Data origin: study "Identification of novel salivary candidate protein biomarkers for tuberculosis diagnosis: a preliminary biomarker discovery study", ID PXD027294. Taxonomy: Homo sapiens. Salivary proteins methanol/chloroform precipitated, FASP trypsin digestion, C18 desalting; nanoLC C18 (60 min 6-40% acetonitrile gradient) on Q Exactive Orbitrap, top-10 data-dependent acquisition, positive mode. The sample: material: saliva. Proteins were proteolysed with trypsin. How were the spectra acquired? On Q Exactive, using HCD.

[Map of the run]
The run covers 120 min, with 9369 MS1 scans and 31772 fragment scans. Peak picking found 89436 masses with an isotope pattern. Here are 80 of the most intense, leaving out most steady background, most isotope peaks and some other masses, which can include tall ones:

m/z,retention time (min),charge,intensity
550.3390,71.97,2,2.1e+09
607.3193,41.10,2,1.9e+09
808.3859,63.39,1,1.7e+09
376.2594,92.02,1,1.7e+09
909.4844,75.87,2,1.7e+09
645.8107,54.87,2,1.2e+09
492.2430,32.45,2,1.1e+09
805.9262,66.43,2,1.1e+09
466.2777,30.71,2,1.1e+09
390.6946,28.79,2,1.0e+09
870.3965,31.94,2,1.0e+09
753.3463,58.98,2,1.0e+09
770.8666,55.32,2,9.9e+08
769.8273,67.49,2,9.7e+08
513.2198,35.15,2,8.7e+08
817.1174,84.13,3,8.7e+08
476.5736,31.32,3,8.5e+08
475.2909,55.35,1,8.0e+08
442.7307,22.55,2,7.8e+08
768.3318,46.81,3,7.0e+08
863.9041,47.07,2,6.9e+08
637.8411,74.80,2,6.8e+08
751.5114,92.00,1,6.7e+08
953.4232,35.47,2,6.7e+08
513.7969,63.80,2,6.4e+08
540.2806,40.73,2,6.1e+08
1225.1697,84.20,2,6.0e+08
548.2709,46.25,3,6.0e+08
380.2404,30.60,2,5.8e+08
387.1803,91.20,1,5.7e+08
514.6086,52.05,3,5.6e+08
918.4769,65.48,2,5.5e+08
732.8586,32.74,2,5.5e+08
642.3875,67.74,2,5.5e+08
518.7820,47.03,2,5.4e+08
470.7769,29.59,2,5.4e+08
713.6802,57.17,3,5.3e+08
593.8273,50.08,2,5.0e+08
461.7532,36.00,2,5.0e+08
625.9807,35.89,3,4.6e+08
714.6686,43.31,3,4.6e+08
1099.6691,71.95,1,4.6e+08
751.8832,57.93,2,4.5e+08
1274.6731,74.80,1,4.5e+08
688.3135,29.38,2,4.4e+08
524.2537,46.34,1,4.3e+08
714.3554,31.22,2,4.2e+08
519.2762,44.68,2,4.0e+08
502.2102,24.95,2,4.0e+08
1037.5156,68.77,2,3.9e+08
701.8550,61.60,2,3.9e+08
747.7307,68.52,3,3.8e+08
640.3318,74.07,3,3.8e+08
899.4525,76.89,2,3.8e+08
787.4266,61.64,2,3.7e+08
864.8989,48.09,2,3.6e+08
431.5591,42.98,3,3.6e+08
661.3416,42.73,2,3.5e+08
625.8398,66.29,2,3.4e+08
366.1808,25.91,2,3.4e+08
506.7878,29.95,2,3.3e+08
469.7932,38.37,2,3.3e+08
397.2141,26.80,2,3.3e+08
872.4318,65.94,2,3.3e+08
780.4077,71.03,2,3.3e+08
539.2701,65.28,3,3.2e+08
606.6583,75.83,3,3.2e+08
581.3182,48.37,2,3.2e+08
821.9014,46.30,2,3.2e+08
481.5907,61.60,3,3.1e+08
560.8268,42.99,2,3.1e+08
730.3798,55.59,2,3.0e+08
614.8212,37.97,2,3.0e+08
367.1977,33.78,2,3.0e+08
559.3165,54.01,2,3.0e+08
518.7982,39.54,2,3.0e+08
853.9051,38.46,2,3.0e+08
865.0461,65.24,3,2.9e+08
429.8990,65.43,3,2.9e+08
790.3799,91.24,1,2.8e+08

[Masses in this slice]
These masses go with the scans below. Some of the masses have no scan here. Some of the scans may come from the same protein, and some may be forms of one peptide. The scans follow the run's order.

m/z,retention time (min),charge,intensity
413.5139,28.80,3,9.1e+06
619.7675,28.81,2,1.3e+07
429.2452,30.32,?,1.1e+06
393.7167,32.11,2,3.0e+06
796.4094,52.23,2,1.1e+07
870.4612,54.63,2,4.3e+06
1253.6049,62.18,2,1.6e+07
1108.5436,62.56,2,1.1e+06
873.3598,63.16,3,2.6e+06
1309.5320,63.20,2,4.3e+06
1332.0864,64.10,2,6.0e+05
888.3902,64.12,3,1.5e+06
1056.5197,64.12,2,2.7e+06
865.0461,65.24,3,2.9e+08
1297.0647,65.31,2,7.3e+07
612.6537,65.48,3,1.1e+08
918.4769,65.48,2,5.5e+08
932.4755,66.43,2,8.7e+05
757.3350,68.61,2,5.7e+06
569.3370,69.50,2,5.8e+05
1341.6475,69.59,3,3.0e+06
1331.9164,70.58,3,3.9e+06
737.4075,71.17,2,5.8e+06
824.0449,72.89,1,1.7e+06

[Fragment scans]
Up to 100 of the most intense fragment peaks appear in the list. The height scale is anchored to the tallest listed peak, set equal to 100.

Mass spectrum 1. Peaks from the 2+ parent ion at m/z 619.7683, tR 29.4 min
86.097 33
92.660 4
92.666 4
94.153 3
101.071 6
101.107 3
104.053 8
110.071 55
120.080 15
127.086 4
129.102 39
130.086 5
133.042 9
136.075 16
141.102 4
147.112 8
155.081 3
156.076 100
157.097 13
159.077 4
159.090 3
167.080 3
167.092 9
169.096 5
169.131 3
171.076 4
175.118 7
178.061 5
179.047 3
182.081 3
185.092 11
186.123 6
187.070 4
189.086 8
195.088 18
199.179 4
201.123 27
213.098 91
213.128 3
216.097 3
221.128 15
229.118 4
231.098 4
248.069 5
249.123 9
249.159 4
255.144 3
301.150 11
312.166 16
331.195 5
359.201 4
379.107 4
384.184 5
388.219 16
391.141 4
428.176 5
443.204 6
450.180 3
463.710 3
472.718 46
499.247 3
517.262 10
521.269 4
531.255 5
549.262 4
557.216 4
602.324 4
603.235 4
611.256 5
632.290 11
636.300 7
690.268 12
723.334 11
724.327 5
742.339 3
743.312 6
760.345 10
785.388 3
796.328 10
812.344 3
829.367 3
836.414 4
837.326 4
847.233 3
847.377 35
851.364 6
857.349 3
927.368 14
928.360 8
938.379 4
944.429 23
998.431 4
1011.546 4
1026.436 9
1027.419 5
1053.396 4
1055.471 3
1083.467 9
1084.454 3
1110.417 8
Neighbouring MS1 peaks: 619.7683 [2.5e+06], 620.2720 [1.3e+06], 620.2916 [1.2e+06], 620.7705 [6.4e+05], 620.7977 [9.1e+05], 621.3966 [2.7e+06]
Interpretation: KGDTFSC(+57.02)MVGH [99%]
Source protein: Immunoglobulin heavy constant alpha 1 (IGHA1, P01876)
Assigned peaks: 101.107 -> a(1); 104.053 -> M immonium; 110.071 -> H immonium; 120.080 -> F immonium; 129.102 -> internal VG-CO; 133.042 -> C(cam) immonium; 156.076 -> y(1); 157.097 -> internal VG; 169.096 -> b(2)-NH3; 186.123 -> b(2); 195.088 -> y(2)-H2O; 213.098 -> y(2); 221.128 -> internal TF-CO; 248.069 -> internal SC(+57.02); 249.123 -> internal TF; 301.150 -> b(3); 312.166 -> y(3); 379.107 -> internal SC(+57.02)M; 384.184 -> b(4)-H2O; 443.204 -> y(4); 521.269 -> a(5); 531.255 -> b(5)-H2O; 549.262 -> b(5); 603.235 -> y(5); 611.256 -> precursor-NH3^2; 636.300 -> b(6); 690.268 -> y(6); 796.328 -> b(7); 927.368 -> b(8); 938.379 -> y(8); 1026.436 -> b(9); 1083.467 -> b(10)

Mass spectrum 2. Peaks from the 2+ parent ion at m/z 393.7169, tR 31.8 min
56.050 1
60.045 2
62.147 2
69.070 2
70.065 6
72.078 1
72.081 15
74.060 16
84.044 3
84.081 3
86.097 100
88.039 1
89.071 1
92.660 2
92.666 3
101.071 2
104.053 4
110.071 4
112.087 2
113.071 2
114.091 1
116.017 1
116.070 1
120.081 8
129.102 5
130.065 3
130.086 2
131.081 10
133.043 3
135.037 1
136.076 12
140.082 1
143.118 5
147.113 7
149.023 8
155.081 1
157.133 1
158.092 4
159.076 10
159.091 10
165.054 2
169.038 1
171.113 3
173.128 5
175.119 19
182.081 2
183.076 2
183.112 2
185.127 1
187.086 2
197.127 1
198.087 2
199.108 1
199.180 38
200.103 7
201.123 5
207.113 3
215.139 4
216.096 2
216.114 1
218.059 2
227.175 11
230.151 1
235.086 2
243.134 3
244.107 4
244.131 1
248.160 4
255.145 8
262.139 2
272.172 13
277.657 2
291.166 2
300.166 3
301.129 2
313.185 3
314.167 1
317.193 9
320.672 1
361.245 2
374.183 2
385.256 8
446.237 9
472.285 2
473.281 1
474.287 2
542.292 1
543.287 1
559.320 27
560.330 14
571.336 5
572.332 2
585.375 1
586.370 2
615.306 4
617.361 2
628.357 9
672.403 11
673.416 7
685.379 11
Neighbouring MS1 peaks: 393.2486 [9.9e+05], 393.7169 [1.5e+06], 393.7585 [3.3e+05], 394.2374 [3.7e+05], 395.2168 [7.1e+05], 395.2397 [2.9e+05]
Interpretation: TGGWIPR [99%]
Source protein: Scavenger receptor cysteine-rich domain-containing protein DMBT1 (DMBT1, Q9UGM3)
Assigned peaks: 70.065 -> P immonium; 74.060 -> a(1); 86.097 -> L/I immonium; 112.087 -> R-NH3 immonium; 131.081 -> a(2); 158.092 -> y(1)-NH3; 159.076 -> b(2); 159.091 -> W immonium; 175.119 -> y(1); 198.087 -> b(3)-H2O; 216.096 -> b(3); 216.114 -> internal GW-CO; 244.107 -> internal GW; 255.145 -> y(2)-NH3; 272.172 -> y(2); 277.657 -> y(4)-NH3^2; 301.129 -> internal GGW; 385.256 -> y(3); 571.336 -> y(4); 628.357 -> y(5); 685.379 -> y(6)

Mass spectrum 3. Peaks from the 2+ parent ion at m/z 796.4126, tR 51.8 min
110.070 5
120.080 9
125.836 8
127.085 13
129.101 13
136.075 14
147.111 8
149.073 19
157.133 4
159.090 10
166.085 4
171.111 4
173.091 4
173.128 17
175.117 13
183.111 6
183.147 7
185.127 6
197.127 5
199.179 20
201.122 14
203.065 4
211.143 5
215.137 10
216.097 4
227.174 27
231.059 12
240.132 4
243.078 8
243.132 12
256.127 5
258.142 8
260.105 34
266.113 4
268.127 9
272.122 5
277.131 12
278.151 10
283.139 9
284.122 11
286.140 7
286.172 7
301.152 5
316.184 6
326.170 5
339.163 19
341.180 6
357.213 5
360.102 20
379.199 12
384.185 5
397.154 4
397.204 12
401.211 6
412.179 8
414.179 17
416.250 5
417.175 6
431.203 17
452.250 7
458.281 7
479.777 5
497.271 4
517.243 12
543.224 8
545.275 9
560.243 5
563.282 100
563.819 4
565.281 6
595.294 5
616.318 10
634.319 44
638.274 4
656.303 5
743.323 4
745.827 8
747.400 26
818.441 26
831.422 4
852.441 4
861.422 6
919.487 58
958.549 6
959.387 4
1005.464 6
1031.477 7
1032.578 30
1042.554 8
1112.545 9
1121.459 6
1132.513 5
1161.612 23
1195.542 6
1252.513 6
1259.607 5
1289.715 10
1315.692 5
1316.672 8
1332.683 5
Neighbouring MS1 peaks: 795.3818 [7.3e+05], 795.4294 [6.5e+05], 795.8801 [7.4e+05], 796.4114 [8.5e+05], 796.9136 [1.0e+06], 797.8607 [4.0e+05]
Interpretation: MQK(+43.01)EITALAPSTMK [90%]
Source protein: Actin, cytoplasmic 2 (ACTG1, P63261) (or a close relative)
Assigned peaks: 129.101 -> y(1)-H2O; 147.111 -> y(1); 157.133 -> internal AL-CO; 173.091 -> internal TA; 185.127 -> internal AL; 197.127 -> internal IT-H2O; 215.137 -> internal IT; 243.078 -> b(2)-NH3; 243.132 -> internal EI; 256.127 -> internal APS; 260.105 -> b(2); 268.127 -> internal PST-H2O; 278.151 -> y(2); 283.139 -> internal K(+43.01)E-H2O; 286.140 -> internal PST; 286.172 -> internal ITA; 301.152 -> internal K(+43.01)E; 357.213 -> internal TALA; 379.199 -> y(3); 401.211 -> y(8)-NH3^2; 414.179 -> b(3)-NH3; 417.175 -> internal PSTM; 431.203 -> b(3); 543.224 -> b(4)-NH3; 545.275 -> y(5)-H2O; 560.243 -> b(4); 563.282 -> y(5); 634.319 -> y(6); 656.303 -> b(5)-NH3; 747.400 -> y(7); 818.441 -> y(8); 919.487 -> y(9); 1032.578 -> y(10); 1161.612 -> y(11); 1315.692 -> y(12)-NH3

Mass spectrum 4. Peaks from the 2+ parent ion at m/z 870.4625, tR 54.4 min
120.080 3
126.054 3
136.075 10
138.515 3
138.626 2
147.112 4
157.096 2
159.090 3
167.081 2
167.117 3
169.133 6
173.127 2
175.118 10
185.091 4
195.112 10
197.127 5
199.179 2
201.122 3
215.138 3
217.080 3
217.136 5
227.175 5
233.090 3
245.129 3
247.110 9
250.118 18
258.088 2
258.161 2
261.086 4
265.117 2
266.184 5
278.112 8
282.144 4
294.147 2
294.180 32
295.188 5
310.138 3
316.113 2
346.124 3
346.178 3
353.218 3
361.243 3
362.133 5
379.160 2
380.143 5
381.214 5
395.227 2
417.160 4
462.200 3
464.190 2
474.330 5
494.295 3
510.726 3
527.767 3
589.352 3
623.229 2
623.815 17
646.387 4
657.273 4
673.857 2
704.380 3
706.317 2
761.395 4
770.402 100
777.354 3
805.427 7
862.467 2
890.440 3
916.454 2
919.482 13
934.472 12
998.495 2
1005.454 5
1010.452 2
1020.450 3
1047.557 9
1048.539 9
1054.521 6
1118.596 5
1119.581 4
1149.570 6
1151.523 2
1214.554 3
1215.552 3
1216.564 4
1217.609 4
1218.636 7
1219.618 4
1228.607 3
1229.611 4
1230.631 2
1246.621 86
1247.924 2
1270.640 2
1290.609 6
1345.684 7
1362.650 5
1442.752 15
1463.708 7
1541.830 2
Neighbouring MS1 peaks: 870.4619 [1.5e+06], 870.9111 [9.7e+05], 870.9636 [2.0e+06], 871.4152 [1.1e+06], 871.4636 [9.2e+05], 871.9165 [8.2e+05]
Interpretation: ISPPVPTEGSESSLALR [99%]
Source protein: Scavenger receptor cysteine-rich domain-containing protein DMBT1 (DMBT1, Q9UGM3)
Assigned peaks: 157.096 -> internal SP-CO; 167.081 -> internal SP-H2O; 167.117 -> internal PP-CO; 169.133 -> internal PV-CO; 173.127 -> a(2); 175.118 -> y(1); 185.091 -> internal SP; 195.112 -> internal PP; 197.127 -> internal PV; 201.122 -> b(2); 217.080 -> internal SE; 282.144 -> internal SPP; 294.180 -> internal PPV; 381.214 -> internal SPPV; 395.227 -> b(4); 494.295 -> b(5); 623.815 -> y(12)^2; 646.387 -> y(6); 761.395 -> y(15)-H2O^2; 770.402 -> y(15)^2; 862.467 -> y(8); 919.482 -> y(9); 1149.570 -> y(11); 1228.607 -> y(12)-H2O; 1229.611 -> y(12)-H2O 13C; 1246.621 -> y(12); 1345.684 -> y(13); 1442.752 -> y(14)

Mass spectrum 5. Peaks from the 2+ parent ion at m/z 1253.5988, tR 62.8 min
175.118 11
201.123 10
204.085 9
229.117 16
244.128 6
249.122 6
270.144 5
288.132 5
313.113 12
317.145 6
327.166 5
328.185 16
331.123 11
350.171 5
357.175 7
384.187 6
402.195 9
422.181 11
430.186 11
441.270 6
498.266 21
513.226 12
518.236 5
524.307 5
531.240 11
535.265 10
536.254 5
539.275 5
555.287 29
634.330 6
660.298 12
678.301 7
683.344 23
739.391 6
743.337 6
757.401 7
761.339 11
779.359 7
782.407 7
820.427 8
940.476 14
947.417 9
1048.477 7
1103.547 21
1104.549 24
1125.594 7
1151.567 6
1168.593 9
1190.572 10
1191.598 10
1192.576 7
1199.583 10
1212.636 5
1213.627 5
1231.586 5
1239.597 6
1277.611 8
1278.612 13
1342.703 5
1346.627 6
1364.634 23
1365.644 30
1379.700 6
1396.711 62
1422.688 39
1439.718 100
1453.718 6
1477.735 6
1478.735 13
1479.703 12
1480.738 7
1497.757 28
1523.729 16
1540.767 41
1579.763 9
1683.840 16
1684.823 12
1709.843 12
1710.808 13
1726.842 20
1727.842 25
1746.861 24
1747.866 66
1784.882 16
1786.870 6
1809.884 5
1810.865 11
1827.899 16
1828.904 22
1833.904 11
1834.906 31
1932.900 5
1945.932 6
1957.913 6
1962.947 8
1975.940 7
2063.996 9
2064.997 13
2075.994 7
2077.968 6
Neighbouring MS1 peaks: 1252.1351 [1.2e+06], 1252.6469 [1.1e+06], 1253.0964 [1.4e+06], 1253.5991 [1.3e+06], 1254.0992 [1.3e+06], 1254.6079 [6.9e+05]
Interpretation: unassigned

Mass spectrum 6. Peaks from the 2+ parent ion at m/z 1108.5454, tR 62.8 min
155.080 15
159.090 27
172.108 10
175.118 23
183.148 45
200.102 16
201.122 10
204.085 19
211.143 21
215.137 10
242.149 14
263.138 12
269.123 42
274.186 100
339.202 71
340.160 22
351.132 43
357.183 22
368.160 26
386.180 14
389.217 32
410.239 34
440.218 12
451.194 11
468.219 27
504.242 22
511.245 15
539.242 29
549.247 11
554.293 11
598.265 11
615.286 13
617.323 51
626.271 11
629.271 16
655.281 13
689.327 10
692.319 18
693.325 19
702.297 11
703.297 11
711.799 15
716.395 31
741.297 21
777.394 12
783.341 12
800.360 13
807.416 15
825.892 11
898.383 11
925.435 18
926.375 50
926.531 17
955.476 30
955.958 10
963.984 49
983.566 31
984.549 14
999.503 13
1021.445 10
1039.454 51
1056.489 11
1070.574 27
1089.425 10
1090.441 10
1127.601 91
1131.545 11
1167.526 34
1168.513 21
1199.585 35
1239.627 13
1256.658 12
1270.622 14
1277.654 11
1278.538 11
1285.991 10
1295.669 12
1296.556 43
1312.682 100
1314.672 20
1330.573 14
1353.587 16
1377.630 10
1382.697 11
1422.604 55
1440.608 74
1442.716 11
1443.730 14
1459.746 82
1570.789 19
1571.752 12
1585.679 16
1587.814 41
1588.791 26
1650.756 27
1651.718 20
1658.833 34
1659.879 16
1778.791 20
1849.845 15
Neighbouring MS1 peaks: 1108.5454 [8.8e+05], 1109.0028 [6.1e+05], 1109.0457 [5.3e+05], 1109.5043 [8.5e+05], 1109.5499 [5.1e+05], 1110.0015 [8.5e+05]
Interpretation: MSAPGNAQFGQGSGPIVLDDVR [99%]
Source protein: Scavenger receptor cysteine-rich domain-containing protein DMBT1 (DMBT1, Q9UGM3)
Assigned peaks: 175.118 -> y(1); 269.123 -> internal PGN; 274.186 -> y(2); 340.160 -> internal APGN; 389.217 -> y(3); 468.219 -> internal PGNAQ; 504.242 -> y(4); 615.286 -> internal PGNAQF; 617.323 -> y(5); 629.271 -> b(7); 716.395 -> y(6); 926.531 -> y(8); 955.476 -> y(19)-NH3^2; 963.984 -> y(19)^2; 983.566 -> y(9); 999.503 -> y(20)^2; 1070.574 -> y(10); 1127.601 -> y(11); 1295.669 -> y(13)-NH3; 1312.682 -> y(13); 1442.716 -> y(14)-NH3; 1443.730 -> y(14)-NH3 13C; 1459.746 -> y(14); 1570.789 -> y(15)-NH3; 1587.814 -> y(15); 1658.833 -> y(16)

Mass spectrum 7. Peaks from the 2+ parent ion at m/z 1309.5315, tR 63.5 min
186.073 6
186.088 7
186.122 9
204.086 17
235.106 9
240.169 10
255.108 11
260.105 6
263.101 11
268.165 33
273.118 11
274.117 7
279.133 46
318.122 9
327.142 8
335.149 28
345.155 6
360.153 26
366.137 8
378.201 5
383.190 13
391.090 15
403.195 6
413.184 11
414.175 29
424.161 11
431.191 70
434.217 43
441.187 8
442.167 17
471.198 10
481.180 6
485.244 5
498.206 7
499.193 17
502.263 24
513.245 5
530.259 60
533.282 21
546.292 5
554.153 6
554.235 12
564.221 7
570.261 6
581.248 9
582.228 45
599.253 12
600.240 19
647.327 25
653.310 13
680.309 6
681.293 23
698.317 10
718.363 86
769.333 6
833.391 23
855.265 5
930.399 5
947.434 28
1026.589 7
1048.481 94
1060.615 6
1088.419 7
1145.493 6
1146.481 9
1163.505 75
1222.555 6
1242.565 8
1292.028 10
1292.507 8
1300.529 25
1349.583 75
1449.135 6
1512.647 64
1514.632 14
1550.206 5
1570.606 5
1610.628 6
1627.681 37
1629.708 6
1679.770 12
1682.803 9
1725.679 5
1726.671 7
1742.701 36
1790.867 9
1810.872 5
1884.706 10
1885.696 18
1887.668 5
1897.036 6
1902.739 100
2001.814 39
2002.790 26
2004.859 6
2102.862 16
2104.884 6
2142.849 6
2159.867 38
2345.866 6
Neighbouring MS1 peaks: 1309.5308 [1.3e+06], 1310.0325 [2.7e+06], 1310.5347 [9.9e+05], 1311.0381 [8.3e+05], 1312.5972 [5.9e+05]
Interpretation: QGSWGTVC(+57.02)DDYWDTNDANVVC(+57.02)R [99%]
Source protein: Scavenger receptor cysteine-rich domain-containing protein DMBT1 (DMBT1, Q9UGM3)
Assigned peaks: 186.088 -> b(2); 255.108 -> b(3)-H2O; 260.105 -> internal VC(+57.02); 273.118 -> b(3); 274.117 -> internal SW; 318.122 -> y(2)-NH3; 327.142 -> internal WGT-H2O; 335.149 -> y(2); 345.155 -> internal WGT; 391.090 -> internal C(+57.02)DD; 434.217 -> y(3); 441.187 -> b(4)-H2O; 442.167 -> b(4)-NH3; 498.206 -> b(5)-H2O; 499.193 -> b(5)-NH3; 533.282 -> y(4); 554.153 -> internal C(+57.02)DDY; 599.253 -> b(6)-H2O; 600.240 -> b(6)-NH3; 647.327 -> y(5); 698.317 -> b(7)-H2O; 718.363 -> y(6); 833.391 -> y(7); 930.399 -> y(8)-NH3; 947.434 -> y(8); 1048.481 -> y(9); 1145.493 -> y(10)-H2O; 1146.481 -> y(10)-NH3; 1163.505 -> y(10); 1300.529 -> precursor-H2O^2; 1349.583 -> y(11); 1512.647 -> y(12); 1627.681 -> y(13); 1725.679 -> y(14)-NH3; 1726.671 -> y(14)-NH3 13C; 1742.701 -> y(14); 1884.706 -> y(15)-H2O; 1885.696 -> y(15)-NH3; 1902.739 -> y(15); 2001.814 -> y(16); 2102.862 -> y(17); 2142.849 -> y(18)-NH3; 2159.867 -> y(18)

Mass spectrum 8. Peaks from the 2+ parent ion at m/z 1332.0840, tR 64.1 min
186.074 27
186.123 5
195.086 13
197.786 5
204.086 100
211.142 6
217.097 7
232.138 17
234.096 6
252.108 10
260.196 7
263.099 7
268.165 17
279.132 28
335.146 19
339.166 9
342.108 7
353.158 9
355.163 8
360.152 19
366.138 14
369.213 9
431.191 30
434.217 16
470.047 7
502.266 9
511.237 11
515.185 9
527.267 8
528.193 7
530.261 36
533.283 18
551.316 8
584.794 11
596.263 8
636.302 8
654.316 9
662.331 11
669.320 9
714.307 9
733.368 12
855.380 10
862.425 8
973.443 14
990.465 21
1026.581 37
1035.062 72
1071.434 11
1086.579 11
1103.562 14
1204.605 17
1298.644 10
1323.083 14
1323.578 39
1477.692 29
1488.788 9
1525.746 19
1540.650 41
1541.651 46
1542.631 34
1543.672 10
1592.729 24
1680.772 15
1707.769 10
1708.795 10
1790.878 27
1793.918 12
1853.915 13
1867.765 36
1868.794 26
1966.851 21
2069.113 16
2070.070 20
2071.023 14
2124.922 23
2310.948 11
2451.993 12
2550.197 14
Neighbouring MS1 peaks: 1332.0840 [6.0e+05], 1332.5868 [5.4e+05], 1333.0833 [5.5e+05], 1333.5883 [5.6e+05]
Interpretation: HGGTWGTVC(+57.02)DDSWTIQEAEVVC(+57.02)R [99%]
Source protein: Scavenger receptor cysteine-rich domain-containing protein DMBT1 (DMBT1, Q9UGM3)
Assigned peaks: 195.086 -> b(2); 234.096 -> b(3)-H2O; 252.108 -> b(3); 335.146 -> y(2); 353.158 -> b(4); 434.217 -> y(3); 533.283 -> y(4); 596.263 -> b(6); 662.331 -> y(5); 733.368 -> y(6); 862.425 -> y(7); 973.443 -> y(8)-NH3; 990.465 -> y(8); 1071.434 -> b(10); 1103.562 -> y(9); 1204.605 -> y(10); 1323.083 -> precursor-H2O^2; 1323.578 -> precursor-NH3^2; 1477.692 -> y(12); 1542.631 -> b(14)-H2O; 1592.729 -> y(13); 1707.769 -> y(14); 1867.765 -> y(15); 1966.851 -> y(16); 2124.922 -> y(18)

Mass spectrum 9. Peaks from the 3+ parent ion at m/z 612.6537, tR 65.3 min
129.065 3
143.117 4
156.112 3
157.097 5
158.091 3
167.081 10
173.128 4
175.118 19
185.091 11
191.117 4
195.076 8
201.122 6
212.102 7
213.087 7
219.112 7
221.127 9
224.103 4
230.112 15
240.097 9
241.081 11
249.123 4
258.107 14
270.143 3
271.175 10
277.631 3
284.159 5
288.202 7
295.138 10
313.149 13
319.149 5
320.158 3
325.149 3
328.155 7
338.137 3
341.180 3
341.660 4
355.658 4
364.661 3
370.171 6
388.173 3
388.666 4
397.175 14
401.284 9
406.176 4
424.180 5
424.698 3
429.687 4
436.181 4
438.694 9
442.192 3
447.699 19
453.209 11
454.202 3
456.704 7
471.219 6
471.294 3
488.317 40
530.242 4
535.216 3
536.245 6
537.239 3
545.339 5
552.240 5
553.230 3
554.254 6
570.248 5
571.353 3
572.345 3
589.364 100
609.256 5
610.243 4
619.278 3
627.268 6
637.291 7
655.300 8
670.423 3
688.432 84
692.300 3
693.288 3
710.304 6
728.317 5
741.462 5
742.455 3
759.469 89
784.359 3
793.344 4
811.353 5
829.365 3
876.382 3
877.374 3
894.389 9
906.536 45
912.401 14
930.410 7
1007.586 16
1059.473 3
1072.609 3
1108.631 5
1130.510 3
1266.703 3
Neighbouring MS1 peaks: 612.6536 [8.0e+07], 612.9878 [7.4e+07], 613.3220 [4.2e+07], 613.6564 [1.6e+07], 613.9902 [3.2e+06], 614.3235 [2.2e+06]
Interpretation: QEPSQGTTTFAVTSILR [99%]
Source protein: Immunoglobulin heavy constant alpha 1 (IGHA1, P01876)
Assigned peaks: 157.097 -> internal PS-CO; 158.091 -> y(1)-NH3; 167.081 -> internal PS-H2O; 173.128 -> internal VT-CO; 175.118 -> y(1); 185.091 -> internal PS; 191.117 -> internal FA-CO; 201.122 -> internal VT; 219.112 -> internal FA; 221.127 -> internal TF-CO; 230.112 -> a(2); 240.097 -> b(2)-H2O; 241.081 -> b(2)-NH3; 249.123 -> internal TF; 258.107 -> b(2); 271.175 -> y(2)-NH3; 288.202 -> y(2); 295.138 -> internal PSQ-H2O; 313.149 -> internal PSQ; 320.158 -> internal TFA; 338.137 -> b(3)-NH3; 370.171 -> internal PSQG; 401.284 -> y(3); 424.180 -> b(4)-H2O; 442.192 -> b(4); 471.219 -> internal PSQGT; 471.294 -> y(4)-NH3; 488.317 -> y(4); 552.240 -> b(5)-H2O; 570.248 -> b(5); 571.353 -> y(5)-H2O; 589.364 -> y(5); 609.256 -> b(6)-H2O; 610.243 -> b(6)-NH3; 627.268 -> b(6); 670.423 -> y(6)-H2O; 688.432 -> y(6); 710.304 -> b(7)-H2O; 728.317 -> b(7); 741.462 -> y(7)-H2O; 759.469 -> y(7); 811.353 -> b(8)-H2O; 829.365 -> b(8); 906.536 -> y(8); 912.401 -> b(9)-H2O; 930.410 -> b(9); 1007.586 -> y(9); 1059.473 -> b(10)-H2O; 1108.631 -> y(10); 1130.510 -> b(11)-H2O; 1266.703 -> y(12)

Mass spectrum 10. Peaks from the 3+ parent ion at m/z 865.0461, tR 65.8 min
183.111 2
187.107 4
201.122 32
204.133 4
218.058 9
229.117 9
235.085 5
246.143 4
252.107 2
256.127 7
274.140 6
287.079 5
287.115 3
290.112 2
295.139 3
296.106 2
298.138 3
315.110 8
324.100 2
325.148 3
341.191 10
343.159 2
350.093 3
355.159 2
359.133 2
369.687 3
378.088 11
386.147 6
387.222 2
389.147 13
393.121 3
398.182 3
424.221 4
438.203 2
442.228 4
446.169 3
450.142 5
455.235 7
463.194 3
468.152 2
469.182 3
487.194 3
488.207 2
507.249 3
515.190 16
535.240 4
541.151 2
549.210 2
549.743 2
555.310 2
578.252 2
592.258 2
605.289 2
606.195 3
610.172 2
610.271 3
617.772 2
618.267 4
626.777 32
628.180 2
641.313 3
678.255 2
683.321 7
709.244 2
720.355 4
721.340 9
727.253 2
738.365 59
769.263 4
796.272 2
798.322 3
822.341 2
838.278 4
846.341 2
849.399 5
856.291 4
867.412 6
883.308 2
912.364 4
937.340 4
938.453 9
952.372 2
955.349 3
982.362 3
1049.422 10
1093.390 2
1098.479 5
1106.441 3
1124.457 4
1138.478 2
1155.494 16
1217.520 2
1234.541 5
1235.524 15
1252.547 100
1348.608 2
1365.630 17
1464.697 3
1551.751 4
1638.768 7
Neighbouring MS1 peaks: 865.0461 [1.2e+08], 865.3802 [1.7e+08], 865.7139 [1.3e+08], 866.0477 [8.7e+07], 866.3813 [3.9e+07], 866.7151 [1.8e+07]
Interpretation: DLC(+57.02)GC(+57.02)YSVSSVLPGC(+57.02)AEPWNHGK [99%]
Source protein: Immunoglobulin heavy constant alpha 1 (IGHA1, P01876)
Assigned peaks: 187.107 -> y(2)-NH3; 201.122 -> a(2); 204.133 -> y(2); 218.058 -> internal C(+57.02)G; 229.117 -> b(2); 252.107 -> internal NH; 256.127 -> internal SVS-H2O; 274.140 -> internal SVS; 296.106 -> internal C(+57.02)Y-CO; 298.138 -> internal AEP; 315.110 -> internal PGC(+57.02); 324.100 -> internal C(+57.02)Y; 341.191 -> y(3); 369.687 -> y(6)^2; 378.088 -> internal C(+57.02)GC(+57.02); 386.147 -> internal PGC(+57.02)A; 387.222 -> internal SSVL; 389.147 -> b(3); 398.182 -> internal PWN; 438.203 -> y(4)-NH3; 446.169 -> b(4); 455.235 -> y(4); 468.152 -> internal GC(+57.02)YS; 515.190 -> internal PGC(+57.02)AE; 535.240 -> internal PWNH; 541.151 -> internal C(+57.02)GC(+57.02)Y; 549.743 -> y(9)^2; 578.252 -> y(10)^2; 592.258 -> internal PWNHG; 606.195 -> b(5); 617.772 -> y(11)-H2O^2; 618.267 -> y(11)-NH3^2; 626.777 -> y(11)^2; 641.313 -> y(5); 683.321 -> y(12)^2; 721.340 -> y(6)-NH3; 738.365 -> y(6); 769.263 -> b(6); 838.278 -> b(7)-H2O; 849.399 -> y(7)-H2O; 856.291 -> b(7); 867.412 -> y(7); 937.340 -> b(8)-H2O; 938.453 -> y(8); 1098.479 -> y(9); 1138.478 -> y(10)-NH3; 1155.494 -> y(10); 1234.541 -> y(11)-H2O; 1235.524 -> y(11)-NH3; 1252.547 -> y(11); 1348.608 -> y(12)-NH3; 1365.630 -> y(12); 1464.697 -> y(13); 1638.768 -> y(15)

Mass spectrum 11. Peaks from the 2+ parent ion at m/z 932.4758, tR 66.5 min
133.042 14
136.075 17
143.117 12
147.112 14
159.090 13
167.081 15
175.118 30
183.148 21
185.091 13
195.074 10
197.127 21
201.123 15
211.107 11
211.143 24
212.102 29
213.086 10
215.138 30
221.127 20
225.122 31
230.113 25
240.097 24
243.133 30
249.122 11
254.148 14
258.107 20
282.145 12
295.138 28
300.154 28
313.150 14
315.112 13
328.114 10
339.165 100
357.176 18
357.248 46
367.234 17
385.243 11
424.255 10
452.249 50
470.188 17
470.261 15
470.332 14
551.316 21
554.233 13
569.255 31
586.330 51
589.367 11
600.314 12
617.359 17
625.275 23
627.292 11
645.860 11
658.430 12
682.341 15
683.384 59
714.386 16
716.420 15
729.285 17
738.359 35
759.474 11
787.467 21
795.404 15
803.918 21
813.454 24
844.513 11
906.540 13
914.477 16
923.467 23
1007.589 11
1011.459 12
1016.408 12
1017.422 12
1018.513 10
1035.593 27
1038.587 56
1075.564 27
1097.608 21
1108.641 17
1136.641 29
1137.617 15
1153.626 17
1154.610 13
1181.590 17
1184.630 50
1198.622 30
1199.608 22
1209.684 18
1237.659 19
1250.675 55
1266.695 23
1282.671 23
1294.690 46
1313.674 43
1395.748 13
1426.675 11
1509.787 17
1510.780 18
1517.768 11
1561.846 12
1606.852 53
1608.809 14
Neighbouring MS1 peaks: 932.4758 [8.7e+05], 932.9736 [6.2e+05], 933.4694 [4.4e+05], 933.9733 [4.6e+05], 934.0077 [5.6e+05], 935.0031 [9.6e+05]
Relative to scan 9, the neutral mass is about 28.00 Da heavier. Recurring here: that scan's b(2), y(1), y(5), y(7), y(8), y(9), y(10) and y(12). Moved by the same mass: that scan's b(4) to 470.188.
Interpretation: QEPS(+27.99)QGTTTFAVTSILR [65%]; QEPSQGT(+27.99)TTFAVTSILR [15%]; QEPSQGTT(+27.99)TFAVTSILR [5%]; none of these [15%]
The site of the modification is ambiguous.
Source protein: Immunoglobulin heavy constant alpha 1 (IGHA1, P01876)
Assigned peaks (best match): 175.118 -> y(1); 230.113 -> a(2); 240.097 -> b(2)-H2O; 258.107 -> b(2); 470.188 -> b(4); 589.367 -> y(5); 759.474 -> y(7); 795.404 -> y(15)-NH3^2; 803.918 -> y(15)^2; 906.540 -> y(8); 923.467 -> precursor-H2O^2; 1007.589 -> y(9); 1108.641 -> y(10); 1209.684 -> y(11); 1266.695 -> y(12); 1509.787 -> y(14); 1510.780 -> y(14) 13C; 1606.852 -> y(15)

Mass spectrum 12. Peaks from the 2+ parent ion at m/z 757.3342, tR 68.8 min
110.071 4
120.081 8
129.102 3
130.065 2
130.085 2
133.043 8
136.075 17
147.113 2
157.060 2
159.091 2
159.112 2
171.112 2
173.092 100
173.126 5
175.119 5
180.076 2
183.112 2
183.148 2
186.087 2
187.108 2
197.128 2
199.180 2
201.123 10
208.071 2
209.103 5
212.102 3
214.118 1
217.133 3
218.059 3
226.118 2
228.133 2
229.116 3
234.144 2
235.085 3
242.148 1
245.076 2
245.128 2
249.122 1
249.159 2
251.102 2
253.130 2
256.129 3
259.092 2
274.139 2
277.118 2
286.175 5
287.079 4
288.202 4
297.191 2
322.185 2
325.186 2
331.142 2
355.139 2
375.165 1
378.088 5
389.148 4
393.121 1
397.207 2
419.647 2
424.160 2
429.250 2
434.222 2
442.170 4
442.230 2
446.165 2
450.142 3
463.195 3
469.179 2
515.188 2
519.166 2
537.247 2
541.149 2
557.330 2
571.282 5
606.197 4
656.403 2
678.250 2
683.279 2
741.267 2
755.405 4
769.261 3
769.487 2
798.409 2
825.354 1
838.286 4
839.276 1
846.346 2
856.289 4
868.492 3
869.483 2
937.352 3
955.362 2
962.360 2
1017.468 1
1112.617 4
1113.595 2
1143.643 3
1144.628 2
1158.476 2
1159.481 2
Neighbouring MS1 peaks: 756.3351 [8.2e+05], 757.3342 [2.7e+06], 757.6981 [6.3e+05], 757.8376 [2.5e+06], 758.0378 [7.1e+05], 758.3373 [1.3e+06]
Relative to scan 10, the neutral mass is about 1079.46 Da lighter. Shared peaks include that scan's b(2), b(3), b(4), b(5), b(6) and b(7). Shifted by that mass: scan 10's y(12) to 286.175 (y(3) here).
Interpretation: DLC(+57.02)GC(+57.02)YSVSSVLPG [99%]
Source protein: Immunoglobulin heavy constant alpha 1 (IGHA1, P01876) (or a close relative)
Assigned peaks: 133.043 -> C(cam) immonium; 136.075 -> Y immonium; 159.112 -> internal SV-CO; 173.092 -> y(2); 187.108 -> internal SV; 201.123 -> a(2); 218.059 -> internal C(+57.02)G; 229.116 -> b(2); 251.102 -> internal YS; 256.129 -> internal SVS-H2O; 274.139 -> internal SVS; 286.175 -> y(3); 331.142 -> internal LC(+57.02)G; 378.088 -> internal C(+57.02)GC(+57.02); 389.148 -> b(3); 446.165 -> b(4); 541.149 -> internal C(+57.02)GC(+57.02)Y; 606.197 -> b(5); 741.267 -> a(6); 769.261 -> b(6); 838.286 -> b(7)-H2O; 856.289 -> b(7); 937.352 -> b(8)-H2O; 955.362 -> b(8)

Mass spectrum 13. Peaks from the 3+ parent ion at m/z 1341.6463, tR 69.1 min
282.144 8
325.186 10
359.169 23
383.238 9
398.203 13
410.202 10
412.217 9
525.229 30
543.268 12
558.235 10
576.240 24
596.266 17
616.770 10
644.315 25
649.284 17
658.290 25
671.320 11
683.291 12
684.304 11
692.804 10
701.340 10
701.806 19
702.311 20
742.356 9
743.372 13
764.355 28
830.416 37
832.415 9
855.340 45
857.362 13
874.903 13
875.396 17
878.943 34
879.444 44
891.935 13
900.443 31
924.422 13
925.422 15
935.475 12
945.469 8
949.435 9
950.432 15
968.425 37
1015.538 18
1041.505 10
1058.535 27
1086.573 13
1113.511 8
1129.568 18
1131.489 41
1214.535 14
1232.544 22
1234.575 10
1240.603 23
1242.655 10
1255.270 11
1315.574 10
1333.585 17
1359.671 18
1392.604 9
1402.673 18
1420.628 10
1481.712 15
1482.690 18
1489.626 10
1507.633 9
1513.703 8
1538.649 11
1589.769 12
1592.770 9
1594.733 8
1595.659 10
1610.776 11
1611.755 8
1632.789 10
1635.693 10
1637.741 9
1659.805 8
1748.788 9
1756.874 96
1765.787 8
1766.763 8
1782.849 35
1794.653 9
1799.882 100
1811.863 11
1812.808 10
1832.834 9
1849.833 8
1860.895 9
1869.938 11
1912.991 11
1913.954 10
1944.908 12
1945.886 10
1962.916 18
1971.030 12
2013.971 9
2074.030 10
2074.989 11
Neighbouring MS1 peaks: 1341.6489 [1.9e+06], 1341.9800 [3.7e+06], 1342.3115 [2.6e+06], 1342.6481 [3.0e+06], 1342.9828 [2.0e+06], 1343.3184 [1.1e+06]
Interpretation: no peptide assigned

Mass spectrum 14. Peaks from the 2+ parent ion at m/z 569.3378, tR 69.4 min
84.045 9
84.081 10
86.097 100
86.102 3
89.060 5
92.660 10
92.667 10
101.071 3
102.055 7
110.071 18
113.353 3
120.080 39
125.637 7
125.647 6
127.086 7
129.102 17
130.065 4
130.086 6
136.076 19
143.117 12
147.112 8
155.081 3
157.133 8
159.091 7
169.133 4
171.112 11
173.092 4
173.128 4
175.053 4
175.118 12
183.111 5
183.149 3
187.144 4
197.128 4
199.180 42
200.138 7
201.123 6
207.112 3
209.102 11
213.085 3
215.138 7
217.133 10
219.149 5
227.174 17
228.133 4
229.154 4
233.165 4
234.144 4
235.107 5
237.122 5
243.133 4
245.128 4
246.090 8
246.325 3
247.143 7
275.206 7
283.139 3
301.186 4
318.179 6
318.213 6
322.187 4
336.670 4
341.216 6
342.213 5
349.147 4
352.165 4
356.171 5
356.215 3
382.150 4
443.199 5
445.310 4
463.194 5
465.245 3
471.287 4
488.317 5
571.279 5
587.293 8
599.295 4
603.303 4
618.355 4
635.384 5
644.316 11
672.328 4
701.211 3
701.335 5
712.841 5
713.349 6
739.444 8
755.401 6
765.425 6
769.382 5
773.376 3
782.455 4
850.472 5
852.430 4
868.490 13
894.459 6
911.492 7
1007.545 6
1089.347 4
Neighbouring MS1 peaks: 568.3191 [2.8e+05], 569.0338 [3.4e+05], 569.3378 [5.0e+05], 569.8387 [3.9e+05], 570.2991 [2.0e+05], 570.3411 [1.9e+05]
Interpretation: ILEFFGLK(+43.01)K [75%]; none of these [25%]
Source protein: Protein disulfide-isomerase (P4HB, P07237), if the peptide is right
Assigned peaks: 84.045 -> E-H2O immonium; 84.081 -> K-NH3 immonium; 86.097 -> L/I immonium; 102.055 -> E immonium; 120.080 -> F immonium; 129.102 -> y(1)-H2O; 130.086 -> y(1)-NH3; 147.112 -> y(1); 199.180 -> a(2); 227.174 -> b(2); 301.186 -> y(2)-NH3; 318.179 -> internal FGL; 318.213 -> y(2); 342.213 -> internal GLK(+43.01); 352.165 -> internal FFG; 356.215 -> b(3); 465.245 -> internal FFGL; 471.287 -> y(4)-NH3; 488.317 -> y(4); 618.355 -> y(5)-NH3; 635.384 -> y(5); 765.425 -> y(6)-NH3; 782.455 -> y(6); 894.459 -> y(7)-NH3; 911.492 -> y(7); 1007.545 -> y(8)-NH3

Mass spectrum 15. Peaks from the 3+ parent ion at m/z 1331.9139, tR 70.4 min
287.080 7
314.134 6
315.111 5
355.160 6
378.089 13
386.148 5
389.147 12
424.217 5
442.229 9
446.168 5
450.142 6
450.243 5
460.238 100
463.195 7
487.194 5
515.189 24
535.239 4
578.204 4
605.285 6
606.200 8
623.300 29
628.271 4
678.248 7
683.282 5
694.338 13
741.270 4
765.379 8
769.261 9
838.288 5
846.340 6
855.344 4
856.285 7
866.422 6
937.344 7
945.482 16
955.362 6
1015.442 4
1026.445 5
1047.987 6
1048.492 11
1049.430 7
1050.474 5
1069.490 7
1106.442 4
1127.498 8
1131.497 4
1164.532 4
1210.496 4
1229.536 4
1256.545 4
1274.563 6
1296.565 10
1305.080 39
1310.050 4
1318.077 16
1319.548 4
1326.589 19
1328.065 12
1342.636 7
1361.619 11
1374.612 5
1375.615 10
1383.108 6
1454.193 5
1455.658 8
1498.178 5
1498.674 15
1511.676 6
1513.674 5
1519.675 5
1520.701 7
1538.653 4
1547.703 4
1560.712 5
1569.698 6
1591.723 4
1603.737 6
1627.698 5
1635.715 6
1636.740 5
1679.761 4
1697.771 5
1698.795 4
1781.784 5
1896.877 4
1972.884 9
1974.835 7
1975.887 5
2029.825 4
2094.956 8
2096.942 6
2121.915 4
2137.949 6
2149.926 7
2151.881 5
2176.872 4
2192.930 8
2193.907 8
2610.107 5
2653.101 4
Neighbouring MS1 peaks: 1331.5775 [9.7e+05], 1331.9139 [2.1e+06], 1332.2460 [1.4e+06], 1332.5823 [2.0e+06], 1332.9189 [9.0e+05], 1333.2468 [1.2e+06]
Interpretation: not identified

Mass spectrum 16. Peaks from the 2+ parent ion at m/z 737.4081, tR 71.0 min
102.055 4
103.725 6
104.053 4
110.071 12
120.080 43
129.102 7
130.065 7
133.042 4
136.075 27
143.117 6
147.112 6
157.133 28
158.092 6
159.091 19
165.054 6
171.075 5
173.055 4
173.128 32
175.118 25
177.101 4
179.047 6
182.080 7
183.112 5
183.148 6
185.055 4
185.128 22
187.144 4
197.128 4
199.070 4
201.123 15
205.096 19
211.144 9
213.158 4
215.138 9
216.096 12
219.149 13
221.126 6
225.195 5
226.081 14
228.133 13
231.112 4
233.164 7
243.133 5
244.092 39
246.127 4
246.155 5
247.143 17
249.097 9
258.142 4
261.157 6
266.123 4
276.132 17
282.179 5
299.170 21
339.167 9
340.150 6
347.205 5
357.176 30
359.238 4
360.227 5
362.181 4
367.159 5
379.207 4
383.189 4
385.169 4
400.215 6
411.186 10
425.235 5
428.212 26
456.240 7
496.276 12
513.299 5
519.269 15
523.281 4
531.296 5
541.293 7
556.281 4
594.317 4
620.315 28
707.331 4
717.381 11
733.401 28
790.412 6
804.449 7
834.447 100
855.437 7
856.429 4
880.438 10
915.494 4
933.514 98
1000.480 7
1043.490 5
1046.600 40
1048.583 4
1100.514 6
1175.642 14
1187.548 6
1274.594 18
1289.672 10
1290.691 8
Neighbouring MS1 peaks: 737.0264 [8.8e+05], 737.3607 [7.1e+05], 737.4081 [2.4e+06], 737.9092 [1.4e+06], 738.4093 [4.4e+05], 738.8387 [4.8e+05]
Interpretation: ALNELVTLTC(+57.02)LAR [99%]
Source protein: Immunoglobulin heavy constant alpha 1 (IGHA1, P01876) (or a close relative)
Assigned peaks: 102.055 -> E immonium; 133.042 -> C(cam) immonium; 157.133 -> a(2); 158.092 -> y(1)-NH3; 173.128 -> internal VT-CO; 175.118 -> y(1); 183.112 -> internal VT-H2O; 185.128 -> b(2); 187.144 -> internal TL-CO; 197.128 -> internal TL-H2O; 201.123 -> internal VT; 213.158 -> internal LV; 215.138 -> internal TL; 216.096 -> internal NE-CO; 226.081 -> internal NE-H2O; 228.133 -> internal LN; 243.133 -> internal EL; 244.092 -> internal NE; 246.155 -> y(2); 299.170 -> b(3); 339.167 -> internal LNE-H2O; 357.176 -> internal LNE; 359.238 -> y(3); 400.215 -> a(4); 411.186 -> b(4)-NH3; 428.212 -> b(4); 513.299 -> a(5); 519.269 -> y(4); 523.281 -> b(5)-H2O; 541.293 -> b(5); 620.315 -> y(5); 733.401 -> y(6); 834.447 -> y(7); 933.514 -> y(8); 1046.600 -> y(9); 1175.642 -> y(10); 1289.672 -> y(11)

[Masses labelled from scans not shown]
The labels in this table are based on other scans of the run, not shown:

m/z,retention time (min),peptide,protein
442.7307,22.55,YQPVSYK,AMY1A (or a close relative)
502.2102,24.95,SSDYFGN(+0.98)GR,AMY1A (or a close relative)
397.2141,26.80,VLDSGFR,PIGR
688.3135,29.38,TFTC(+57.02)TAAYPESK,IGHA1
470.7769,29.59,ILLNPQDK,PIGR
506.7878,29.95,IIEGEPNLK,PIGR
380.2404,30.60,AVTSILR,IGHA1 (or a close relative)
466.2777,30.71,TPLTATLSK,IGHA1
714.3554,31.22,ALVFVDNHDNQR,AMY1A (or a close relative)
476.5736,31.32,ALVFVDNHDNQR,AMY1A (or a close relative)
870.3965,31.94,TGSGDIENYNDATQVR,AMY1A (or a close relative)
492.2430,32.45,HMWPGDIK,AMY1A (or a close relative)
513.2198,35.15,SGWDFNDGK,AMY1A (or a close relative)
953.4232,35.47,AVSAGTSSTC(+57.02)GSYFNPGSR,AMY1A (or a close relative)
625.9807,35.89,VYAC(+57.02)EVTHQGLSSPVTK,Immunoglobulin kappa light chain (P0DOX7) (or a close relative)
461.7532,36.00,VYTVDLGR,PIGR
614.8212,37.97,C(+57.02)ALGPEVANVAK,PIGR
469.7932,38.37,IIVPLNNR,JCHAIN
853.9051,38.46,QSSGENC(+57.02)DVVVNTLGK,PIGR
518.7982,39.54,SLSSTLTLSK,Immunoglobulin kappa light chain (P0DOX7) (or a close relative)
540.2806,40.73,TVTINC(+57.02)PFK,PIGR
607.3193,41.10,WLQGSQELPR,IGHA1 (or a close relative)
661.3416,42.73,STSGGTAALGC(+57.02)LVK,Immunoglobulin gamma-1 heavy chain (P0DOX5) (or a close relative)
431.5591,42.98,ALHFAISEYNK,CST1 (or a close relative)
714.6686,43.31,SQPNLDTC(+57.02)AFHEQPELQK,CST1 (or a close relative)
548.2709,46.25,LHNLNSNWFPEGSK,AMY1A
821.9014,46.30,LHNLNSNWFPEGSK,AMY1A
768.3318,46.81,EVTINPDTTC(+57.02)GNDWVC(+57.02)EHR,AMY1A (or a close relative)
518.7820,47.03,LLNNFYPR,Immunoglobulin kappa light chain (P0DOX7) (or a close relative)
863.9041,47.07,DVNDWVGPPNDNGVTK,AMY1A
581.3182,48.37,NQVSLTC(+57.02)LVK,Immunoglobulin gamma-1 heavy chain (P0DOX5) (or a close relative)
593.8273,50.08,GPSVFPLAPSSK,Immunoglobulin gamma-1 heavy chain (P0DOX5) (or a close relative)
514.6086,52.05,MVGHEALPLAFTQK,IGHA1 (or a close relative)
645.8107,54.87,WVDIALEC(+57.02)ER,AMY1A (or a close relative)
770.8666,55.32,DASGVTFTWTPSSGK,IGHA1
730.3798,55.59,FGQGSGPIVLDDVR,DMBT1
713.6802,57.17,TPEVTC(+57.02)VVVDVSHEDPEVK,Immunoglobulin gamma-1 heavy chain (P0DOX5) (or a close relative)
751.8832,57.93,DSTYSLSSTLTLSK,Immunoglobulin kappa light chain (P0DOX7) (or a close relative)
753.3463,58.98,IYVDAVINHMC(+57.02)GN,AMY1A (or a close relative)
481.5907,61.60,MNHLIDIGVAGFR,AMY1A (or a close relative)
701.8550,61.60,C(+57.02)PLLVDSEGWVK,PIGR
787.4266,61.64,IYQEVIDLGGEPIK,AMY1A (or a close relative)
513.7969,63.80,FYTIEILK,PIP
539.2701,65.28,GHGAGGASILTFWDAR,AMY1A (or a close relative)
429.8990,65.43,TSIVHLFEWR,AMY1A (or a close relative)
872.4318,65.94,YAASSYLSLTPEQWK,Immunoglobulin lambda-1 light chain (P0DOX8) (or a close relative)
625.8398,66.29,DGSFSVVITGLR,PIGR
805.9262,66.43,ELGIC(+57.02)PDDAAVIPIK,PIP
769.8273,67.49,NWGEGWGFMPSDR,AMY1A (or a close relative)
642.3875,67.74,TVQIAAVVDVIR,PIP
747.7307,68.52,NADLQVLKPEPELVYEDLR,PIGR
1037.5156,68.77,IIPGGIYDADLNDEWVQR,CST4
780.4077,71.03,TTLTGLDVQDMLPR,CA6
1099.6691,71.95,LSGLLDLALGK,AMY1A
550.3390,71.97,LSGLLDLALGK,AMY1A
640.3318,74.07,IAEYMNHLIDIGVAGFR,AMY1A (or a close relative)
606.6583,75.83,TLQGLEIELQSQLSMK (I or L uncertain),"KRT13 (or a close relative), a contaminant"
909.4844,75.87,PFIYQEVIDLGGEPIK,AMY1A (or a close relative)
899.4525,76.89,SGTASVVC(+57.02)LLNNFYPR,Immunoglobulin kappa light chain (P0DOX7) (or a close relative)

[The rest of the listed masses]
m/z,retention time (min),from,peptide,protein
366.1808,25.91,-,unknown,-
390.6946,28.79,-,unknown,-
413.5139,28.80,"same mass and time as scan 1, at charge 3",KGDTFSC(+57.02)MVGH,IGHA1
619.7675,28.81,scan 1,KGDTFSC(+57.02)MVGH,IGHA1
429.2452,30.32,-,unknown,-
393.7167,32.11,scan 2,TGGWIPR,DMBT1
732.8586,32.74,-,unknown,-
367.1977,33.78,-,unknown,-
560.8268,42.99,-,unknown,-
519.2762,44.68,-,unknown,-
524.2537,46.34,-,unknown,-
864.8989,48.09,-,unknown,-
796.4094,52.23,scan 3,MQK(+43.01)EITALAPSTMK,ACTG1 (or a close relative)
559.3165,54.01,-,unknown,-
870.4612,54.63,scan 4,ISPPVPTEGSESSLALR,DMBT1
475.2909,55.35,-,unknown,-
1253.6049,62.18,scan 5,unknown,-
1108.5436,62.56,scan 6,MSAPGNAQFGQGSGPIVLDDVR,DMBT1
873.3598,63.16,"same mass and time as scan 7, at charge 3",QGSWGTVC(+57.02)DDYWDTNDANVVC(+57.02)R,DMBT1
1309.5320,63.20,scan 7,QGSWGTVC(+57.02)DDYWDTNDANVVC(+57.02)R,DMBT1
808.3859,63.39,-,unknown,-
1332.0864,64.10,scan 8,HGGTWGTVC(+57.02)DDSWTIQEAEVVC(+57.02)R,DMBT1
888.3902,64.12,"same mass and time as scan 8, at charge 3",HGGTWGTVC(+57.02)DDSWTIQEAEVVC(+57.02)R,DMBT1
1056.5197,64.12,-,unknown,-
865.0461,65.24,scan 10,DLC(+57.02)GC(+57.02)YSVSSVLPGC(+57.02)AEPWNHGK,IGHA1
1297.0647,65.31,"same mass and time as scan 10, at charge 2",DLC(+57.02)GC(+57.02)YSVSSVLPGC(+57.02)AEPWNHGK,IGHA1
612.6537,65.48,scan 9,QEPSQGTTTFAVTSILR,IGHA1
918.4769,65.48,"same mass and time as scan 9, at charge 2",QEPSQGTTTFAVTSILR,IGHA1
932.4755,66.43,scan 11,QEPS(+27.99)QGTTTFAVTSILR (site uncertain),IGHA1
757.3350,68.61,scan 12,DLC(+57.02)GC(+57.02)YSVSSVLPG,IGHA1 (or a close relative)
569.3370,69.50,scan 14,ILEFFGLK(+43.01)K (uncertain),"P4HB, if the peptide is right"
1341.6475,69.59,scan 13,unknown,-
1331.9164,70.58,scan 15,unknown,-
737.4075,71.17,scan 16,ALNELVTLTC(+57.02)LAR,IGHA1 (or a close relative)
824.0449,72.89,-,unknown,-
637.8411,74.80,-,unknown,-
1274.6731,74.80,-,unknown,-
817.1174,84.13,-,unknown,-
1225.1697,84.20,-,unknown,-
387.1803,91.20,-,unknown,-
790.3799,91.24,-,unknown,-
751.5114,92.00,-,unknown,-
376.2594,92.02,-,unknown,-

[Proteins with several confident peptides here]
- Scans 1, 9, 10, 11, 12 and 16: 5 peptides of Immunoglobulin heavy constant alpha 1 (IGHA1, P01876). These scans cover residues 178-200, 241-253, 283-299 and 307-317 of its 398 residues. 2 of the peptides could also come from a close relative.
- Scans 2, 4, 6, 7 and 8: 5 peptides of Scavenger receptor cysteine-rich domain-containing protein DMBT1 (DMBT1, Q9UGM3). These scans cover residues 20-26, 219-235, 281-302, 1527-1548 and 1903-1925 of its 2413 residues.